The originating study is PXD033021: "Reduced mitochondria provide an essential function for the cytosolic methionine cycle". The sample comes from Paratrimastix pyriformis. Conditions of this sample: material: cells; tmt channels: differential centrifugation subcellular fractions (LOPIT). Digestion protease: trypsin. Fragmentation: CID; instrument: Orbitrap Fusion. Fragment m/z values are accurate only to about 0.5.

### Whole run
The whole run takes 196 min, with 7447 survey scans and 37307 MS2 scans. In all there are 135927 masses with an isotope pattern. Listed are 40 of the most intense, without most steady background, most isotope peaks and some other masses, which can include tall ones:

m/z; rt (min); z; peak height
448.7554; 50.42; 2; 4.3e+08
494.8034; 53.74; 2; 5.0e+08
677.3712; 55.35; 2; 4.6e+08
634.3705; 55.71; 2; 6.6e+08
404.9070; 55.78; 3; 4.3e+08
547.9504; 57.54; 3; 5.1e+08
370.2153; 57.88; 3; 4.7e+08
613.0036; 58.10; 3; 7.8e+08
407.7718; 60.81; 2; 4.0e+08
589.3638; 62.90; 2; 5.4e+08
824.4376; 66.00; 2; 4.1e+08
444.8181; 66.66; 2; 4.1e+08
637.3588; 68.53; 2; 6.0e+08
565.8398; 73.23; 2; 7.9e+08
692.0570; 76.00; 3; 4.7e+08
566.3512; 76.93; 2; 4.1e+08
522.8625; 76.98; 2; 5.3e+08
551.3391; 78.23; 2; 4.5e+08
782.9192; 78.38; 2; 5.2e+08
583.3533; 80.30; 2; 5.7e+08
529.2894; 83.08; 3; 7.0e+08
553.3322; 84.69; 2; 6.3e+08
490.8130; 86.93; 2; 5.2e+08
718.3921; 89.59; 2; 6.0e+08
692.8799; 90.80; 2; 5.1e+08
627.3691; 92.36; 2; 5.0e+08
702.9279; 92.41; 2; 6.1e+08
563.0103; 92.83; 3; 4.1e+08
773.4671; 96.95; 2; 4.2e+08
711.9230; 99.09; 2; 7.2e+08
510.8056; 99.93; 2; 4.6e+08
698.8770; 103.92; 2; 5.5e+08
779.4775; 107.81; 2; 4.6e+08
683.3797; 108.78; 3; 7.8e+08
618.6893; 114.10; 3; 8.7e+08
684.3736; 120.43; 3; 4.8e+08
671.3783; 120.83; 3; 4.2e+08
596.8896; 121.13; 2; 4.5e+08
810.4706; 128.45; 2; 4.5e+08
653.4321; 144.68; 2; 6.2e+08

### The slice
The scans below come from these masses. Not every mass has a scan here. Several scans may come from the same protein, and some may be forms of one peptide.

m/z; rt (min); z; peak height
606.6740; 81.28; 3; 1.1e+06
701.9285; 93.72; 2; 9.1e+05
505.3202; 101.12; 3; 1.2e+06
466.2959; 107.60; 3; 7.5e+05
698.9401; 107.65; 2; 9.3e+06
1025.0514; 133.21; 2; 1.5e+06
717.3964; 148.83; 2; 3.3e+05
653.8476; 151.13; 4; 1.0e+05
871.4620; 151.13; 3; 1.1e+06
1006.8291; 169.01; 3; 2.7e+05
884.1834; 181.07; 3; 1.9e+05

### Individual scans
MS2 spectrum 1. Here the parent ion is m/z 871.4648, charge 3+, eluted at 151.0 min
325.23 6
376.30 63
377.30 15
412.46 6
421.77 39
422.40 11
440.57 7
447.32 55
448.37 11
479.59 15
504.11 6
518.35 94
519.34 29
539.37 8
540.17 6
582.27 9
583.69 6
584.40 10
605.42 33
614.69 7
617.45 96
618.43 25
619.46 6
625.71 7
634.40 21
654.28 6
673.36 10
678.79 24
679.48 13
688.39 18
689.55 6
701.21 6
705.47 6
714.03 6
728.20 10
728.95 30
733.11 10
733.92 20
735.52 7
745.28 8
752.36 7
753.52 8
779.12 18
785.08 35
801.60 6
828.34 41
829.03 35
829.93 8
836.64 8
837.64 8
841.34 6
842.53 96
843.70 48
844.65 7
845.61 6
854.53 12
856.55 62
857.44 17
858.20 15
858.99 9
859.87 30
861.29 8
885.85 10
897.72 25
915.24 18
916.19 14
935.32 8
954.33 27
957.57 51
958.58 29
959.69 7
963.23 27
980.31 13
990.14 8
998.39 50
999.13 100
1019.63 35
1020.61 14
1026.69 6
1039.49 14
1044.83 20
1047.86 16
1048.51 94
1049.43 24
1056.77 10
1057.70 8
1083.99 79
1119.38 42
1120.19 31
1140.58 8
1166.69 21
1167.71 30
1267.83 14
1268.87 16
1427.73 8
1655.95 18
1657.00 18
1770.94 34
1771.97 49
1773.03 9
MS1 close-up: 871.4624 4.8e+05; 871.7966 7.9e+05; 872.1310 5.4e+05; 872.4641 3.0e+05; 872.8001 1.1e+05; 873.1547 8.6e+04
Call: [TMT6plex]-LDLDGIYFTC[Carbamidomethyl]EVDPGAVAAK[TMT6plex]
Chance of being right: 99%
Alternatives: n/a
Fragment matches: 376.30 = y1; 447.32 = y2; 518.35 = y3; 617.45 = y4; 688.39 = y5; 842.53 = y7; 421.77 = y7++; 957.57 = y8; 479.59 = y8++; 1056.77 = y9; 673.36 = y11++; 935.32 = y15++; 856.55 = b6; 1019.63 = b7; 1166.69 = b8; 1267.83 = b9; 634.40 = b9++; 1427.73 = b10; 779.12 = b11++; 1655.95 = b12; 828.34 = b12++; 1770.94 = b13; 885.85 = b13++; 963.23 = b15++; 998.39 = b16++; 1048.51 = b17++; 1083.99 = b18++; 1119.38 = b19++; 1167.71 = y10-H2O; 705.47 = b10-H2O++; 377.30 = y1 isotope; 448.37 = y2 isotope; 519.34 = y3 isotope; 618.43 = y4 isotope; 689.55 = y5 isotope; 843.70 = y7 isotope; 857.44 = b6 isotope; 958.58 = y8 isotope; 1020.61 = b7 isotope; 1057.70 = y9 isotope; 1657.00 = b12 isotope

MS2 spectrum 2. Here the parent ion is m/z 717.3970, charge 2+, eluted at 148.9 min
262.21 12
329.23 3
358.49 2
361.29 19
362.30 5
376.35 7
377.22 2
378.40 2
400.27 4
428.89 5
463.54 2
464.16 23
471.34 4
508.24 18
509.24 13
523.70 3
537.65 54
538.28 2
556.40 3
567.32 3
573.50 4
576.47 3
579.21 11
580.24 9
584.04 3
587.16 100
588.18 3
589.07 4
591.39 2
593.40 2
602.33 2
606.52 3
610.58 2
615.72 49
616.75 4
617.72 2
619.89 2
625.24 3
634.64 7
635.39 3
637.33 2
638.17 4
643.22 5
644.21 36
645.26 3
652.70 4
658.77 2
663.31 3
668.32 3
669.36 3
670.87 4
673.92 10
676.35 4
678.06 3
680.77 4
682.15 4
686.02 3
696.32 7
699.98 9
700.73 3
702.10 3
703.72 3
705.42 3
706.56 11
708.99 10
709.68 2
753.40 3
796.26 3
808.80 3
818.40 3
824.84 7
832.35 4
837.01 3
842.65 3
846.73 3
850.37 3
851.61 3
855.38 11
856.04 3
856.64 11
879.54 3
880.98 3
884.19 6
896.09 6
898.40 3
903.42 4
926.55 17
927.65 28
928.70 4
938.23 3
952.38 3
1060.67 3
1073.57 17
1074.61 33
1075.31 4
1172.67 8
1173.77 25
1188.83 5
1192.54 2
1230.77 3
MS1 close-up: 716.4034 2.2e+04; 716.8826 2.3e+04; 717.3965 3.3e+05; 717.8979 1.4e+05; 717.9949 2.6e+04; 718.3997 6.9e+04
Call: [TMT6plex]-GLALGDVAFVGGE
Chance of being right: 90%
Alternatives: n/a
Fragment matches: 262.21 = y3; 361.29 = y4; 508.24 = y5; 579.21 = y6; 850.37 = y9; 400.27 = b2; 471.34 = b3; 855.38 = b7; 926.55 = b8; 1073.57 = b9; 1172.67 = b10; 832.35 = y9-H2O; 556.40 = a4; 362.30 = y4 isotope

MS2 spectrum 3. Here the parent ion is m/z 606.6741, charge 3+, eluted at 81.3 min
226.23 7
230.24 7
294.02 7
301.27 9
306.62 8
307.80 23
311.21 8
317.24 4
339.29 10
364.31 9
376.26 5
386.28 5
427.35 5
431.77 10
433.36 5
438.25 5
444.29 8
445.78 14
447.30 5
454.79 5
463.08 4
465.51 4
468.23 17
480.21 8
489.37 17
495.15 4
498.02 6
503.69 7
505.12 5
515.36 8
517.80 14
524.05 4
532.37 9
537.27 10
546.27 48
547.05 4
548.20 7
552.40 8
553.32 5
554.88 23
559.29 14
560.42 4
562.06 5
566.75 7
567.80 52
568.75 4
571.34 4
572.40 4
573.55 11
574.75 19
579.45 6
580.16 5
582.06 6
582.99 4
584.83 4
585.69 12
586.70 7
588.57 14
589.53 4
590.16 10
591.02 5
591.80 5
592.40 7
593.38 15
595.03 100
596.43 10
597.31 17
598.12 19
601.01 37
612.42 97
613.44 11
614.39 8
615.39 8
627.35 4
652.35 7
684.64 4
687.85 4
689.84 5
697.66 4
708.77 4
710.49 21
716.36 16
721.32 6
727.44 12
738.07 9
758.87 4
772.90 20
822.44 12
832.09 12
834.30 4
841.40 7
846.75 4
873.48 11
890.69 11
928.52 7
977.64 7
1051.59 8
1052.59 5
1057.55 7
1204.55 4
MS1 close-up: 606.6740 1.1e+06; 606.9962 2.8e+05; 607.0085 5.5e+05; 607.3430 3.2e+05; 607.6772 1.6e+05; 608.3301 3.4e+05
Call: [TMT6plex]-RVELYSNDPAGIVR
Chance of being right: 99%
Alternatives: n/a
Fragment matches: 444.29 = y4; 515.36 = y5; 612.42 = y6; 841.40 = y8; 928.52 = y9; 1204.55 = y11; 386.28 = b1; 307.80 = b3++; 890.69 = b5; 445.78 = b5++; 977.64 = b6; 489.37 = b6++; 652.35 = b9++; 687.85 = b10++; 716.36 = b11++; 772.90 = b12++; 822.44 = b13++; 468.23 = b2-NH3; 596.43 = b3-H2O; 597.31 = b3-NH3; 873.48 = b5-NH3; 595.03 = b8-H2O++; 364.31 = y7++ or b4++; 537.27 = y10-H2O++ or b7-H2O++; 546.27 = y10++ or b7++; 710.49 = b4-NH3 or y7-NH3; 727.44 = y7 or b4; 601.01 = precursor-H2O+++; 613.44 = y6 isotope

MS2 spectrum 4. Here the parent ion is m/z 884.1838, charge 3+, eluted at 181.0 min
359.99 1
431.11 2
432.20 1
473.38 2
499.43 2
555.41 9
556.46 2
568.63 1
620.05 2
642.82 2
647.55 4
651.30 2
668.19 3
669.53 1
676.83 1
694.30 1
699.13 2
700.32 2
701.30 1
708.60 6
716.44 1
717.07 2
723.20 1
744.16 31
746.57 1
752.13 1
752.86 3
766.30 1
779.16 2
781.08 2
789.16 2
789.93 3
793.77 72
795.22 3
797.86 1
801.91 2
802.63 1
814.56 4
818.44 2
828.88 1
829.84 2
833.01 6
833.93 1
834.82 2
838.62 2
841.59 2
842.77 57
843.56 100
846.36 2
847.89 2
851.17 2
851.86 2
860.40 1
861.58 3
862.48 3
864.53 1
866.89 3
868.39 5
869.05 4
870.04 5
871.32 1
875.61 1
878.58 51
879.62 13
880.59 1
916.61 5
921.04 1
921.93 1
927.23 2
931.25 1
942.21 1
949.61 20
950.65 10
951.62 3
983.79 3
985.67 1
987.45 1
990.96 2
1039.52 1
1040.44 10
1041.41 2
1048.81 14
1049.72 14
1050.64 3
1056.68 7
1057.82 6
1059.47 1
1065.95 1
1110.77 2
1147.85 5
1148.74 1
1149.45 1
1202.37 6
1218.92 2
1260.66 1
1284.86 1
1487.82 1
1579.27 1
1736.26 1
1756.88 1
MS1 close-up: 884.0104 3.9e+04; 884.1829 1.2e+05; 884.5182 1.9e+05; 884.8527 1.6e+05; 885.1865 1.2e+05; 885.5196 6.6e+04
Call: no peptide assigned

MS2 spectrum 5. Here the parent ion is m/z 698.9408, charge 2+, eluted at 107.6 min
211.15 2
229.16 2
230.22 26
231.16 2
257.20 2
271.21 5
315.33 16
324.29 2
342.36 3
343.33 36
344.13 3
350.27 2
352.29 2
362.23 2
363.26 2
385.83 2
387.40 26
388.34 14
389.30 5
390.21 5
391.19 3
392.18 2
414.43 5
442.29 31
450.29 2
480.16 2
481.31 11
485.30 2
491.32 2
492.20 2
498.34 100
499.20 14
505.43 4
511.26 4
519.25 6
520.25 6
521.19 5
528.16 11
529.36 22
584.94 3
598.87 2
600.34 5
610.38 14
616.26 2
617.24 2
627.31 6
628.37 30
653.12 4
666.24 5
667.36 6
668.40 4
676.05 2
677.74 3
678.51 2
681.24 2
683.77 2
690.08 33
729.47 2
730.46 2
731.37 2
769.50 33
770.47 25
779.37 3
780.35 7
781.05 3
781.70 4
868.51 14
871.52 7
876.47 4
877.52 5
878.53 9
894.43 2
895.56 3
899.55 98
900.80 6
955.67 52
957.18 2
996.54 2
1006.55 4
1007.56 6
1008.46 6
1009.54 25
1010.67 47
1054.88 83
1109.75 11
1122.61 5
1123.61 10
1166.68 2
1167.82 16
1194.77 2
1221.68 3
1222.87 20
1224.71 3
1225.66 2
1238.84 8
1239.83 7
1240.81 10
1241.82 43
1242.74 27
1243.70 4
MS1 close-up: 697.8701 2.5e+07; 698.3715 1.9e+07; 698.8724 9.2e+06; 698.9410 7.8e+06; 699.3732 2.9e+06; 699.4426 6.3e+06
Call: [TMT6plex]-IVSVAAEPIIR
Chance of being right: 99%
Alternatives: n/a
Fragment matches: 498.34 = y4; 627.31 = y5; 769.50 = y7; 868.51 = y8; 955.67 = y9; 1054.88 = y10; 528.16 = y10++; 343.33 = b1; 442.29 = b2; 529.36 = b3; 628.37 = b4; 899.55 = b7; 1109.75 = b9; 1222.87 = b10; 271.21 = y2-NH3; 481.31 = y4-NH3; 511.26 = b3-H2O; 315.33 = a1; 414.43 = a2; 600.34 = a4; 871.52 = a7; 610.38 = b4-H2O or y5-NH3; 690.08 = precursor-H2O++; 499.20 = y4 isotope

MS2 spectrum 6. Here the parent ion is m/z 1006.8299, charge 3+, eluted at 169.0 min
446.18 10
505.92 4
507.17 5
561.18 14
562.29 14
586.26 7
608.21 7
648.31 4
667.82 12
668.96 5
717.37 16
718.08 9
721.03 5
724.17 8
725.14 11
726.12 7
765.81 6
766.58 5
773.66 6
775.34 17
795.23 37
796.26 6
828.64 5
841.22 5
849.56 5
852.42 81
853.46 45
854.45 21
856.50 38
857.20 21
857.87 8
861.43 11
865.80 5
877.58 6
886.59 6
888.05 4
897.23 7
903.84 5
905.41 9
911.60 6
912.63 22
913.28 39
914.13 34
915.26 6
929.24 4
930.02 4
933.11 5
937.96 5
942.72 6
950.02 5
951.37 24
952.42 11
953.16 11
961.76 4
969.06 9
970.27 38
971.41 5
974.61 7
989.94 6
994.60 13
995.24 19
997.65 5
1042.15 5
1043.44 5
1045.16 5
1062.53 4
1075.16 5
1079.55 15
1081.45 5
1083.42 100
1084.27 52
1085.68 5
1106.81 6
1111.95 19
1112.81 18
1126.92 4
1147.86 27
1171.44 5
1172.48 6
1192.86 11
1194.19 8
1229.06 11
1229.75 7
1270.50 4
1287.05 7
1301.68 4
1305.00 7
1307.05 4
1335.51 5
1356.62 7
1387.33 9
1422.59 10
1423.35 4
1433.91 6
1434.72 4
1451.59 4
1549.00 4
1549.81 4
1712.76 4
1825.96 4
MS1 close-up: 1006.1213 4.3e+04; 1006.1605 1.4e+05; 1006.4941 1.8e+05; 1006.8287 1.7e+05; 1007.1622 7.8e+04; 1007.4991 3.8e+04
Call: [TMT6plex]-LEPDQ[Deamidated]TEEYVDYLLQVGAYDEAAR selected as M+1
Chance of being right: 60%
Alternatives: [TMT6plex]-LEPDQTEEYVDYLLQVGAYDEAAR selected as M+2 (25%)
Fragment matches for the leading candidate: 446.18 = y4; 561.18 = y5; 724.17 = y6; 795.23 = y7; 852.42 = y8; 951.37 = y9; 1079.55 = y10; 1043.44 = b7; 1172.48 = b8; 1335.51 = b9; 775.34 = b11++; 1712.76 = b12; 856.50 = b12++; 1825.96 = b13; 913.28 = b13++; 970.27 = b14++; 1083.42 = b16++; 1111.95 = b17++; 1147.86 = b18++; 1229.06 = b19++; 1422.59 = b23++; 853.46 = y8 isotope; 952.42 = y9 isotope

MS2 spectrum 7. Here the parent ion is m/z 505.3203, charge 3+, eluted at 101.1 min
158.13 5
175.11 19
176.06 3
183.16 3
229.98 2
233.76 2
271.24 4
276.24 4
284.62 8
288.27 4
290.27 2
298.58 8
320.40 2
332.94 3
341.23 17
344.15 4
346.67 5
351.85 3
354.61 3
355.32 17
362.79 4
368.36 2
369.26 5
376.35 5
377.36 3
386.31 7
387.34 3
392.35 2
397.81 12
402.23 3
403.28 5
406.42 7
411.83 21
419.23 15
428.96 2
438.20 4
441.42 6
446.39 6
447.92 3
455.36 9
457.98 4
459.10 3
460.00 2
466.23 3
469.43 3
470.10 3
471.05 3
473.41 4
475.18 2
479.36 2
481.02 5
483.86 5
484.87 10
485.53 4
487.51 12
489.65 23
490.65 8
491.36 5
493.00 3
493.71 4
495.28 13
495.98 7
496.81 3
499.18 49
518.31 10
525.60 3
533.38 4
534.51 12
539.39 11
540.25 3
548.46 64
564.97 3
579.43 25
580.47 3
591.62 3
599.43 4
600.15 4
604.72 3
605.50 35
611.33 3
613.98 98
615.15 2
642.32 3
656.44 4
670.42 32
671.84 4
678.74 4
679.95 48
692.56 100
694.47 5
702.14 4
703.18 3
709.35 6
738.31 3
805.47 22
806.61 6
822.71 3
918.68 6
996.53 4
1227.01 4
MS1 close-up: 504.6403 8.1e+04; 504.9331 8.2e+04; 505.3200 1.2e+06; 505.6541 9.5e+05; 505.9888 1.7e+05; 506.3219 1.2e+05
Call: [TMT6plex]-RPLLLSSVMLR
Chance of being right: 99%
Alternatives: n/a
Fragment matches: 175.11 = y1; 288.27 = y2; 419.23 = y3; 518.31 = y4; 346.67 = y6++; 805.47 = y7; 564.97 = y10++; 386.31 = b1; 355.32 = b4++; 822.71 = b5; 411.83 = b5++; 499.18 = b7++; 548.46 = b8++; 613.98 = b9++; 670.42 = b10++; 158.13 = y1-NH3; 402.23 = y3-NH3; 579.43 = b3-NH3; 539.39 = b8-H2O++; 455.36 = a2 or b6++; 692.56 = y6 or b4-NH3; 580.47 = b3-NH3 isotope; 806.61 = y7 isotope

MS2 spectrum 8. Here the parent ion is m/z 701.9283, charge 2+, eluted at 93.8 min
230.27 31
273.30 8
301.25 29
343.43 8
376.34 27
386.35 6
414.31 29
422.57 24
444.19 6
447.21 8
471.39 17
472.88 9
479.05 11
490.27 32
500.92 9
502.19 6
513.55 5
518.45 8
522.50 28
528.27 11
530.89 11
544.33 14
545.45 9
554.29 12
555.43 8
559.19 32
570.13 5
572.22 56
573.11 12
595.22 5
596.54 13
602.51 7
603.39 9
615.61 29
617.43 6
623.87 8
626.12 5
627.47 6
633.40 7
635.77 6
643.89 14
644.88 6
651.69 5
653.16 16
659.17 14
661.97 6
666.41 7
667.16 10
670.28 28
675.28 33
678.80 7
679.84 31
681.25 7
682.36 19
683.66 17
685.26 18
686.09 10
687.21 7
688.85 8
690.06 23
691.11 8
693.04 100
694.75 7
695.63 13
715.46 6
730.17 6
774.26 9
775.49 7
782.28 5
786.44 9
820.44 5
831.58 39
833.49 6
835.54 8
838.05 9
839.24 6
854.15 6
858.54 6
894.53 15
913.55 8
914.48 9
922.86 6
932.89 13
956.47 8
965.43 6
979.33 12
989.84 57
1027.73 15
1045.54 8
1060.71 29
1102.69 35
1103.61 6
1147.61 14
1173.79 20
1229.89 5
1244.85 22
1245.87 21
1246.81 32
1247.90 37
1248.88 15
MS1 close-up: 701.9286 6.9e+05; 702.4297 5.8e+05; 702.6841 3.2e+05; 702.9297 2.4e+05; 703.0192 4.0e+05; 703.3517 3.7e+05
Call: [TMT6plex]-ALGTMPLNK[TMT6plex]
Chance of being right: 85%
Alternatives: n/a
Fragment matches: 376.34 = y1; 490.27 = y2; 603.39 = y3; 831.58 = y5; 989.84 = y7; 1102.69 = y8; 301.25 = b1; 414.31 = b2; 471.39 = b3; 913.55 = b7; 1027.73 = b8; 554.29 = b4-H2O; 273.30 = a1; 386.35 = a2; 693.04 = precursor-H2O++; 1103.61 = y8 isotope

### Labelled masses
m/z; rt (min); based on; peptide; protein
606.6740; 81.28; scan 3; [TMT6plex]-RVELYSNDPAGIVR; Pre-mRNA-splicing factor SYF1 (A0ABQ8ULS6)
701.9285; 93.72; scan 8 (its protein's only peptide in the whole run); [TMT6plex]-ALGTMPLNK[TMT6plex]; NAD P-binding protein (A0ABQ8UTU0) (rests on one peptide)
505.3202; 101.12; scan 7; [TMT6plex]-RPLLLSSVMLR; Pre-mRNA-splicing factor SYF1 (A0ABQ8ULS6)
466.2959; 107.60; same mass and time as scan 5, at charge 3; [TMT6plex]-IVSVAAEPIIR; Pre-mRNA-splicing factor SYF1 (A0ABQ8ULS6)
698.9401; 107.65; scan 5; [TMT6plex]-IVSVAAEPIIR; Pre-mRNA-splicing factor SYF1 (A0ABQ8ULS6)
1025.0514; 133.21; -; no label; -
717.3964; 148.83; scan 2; [TMT6plex]-GLALGDVAFVGGE; Uncharacterized protein (A0ABQ8UWB6)
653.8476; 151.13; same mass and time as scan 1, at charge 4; [TMT6plex]-LDLDGIYFTC[Carbamidomethyl]EVDPGAVAAK[TMT6plex]; Uncharacterized protein (A0ABQ8UWB6)
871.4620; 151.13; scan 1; [TMT6plex]-LDLDGIYFTC[Carbamidomethyl]EVDPGAVAAK[TMT6plex]; Uncharacterized protein (A0ABQ8UWB6)
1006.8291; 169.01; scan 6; [TMT6plex]-LEPDQ[Deamidated]TEEYVDYLLQVGAYDEAAR selected as M+1 (uncertain); Pre-mRNA-splicing factor SYF1 (A0ABQ8ULS6)
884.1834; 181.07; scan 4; no label; -

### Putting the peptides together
- Scans 1 and 2: 2 peptides of Uncharacterized protein (PAPYR_1757, A0ABQ8UWB6). These scans cover residues 522-541 and 700-712 of its 712 residues.
- Scans 3, 5, 6 and 7: 4 peptides of Pre-mRNA-splicing factor SYF1 (PAPYR_5977, A0ABQ8ULS6). These scans cover residues 159-182, 219-229, 310-320 and 332-345 of its 905 residues.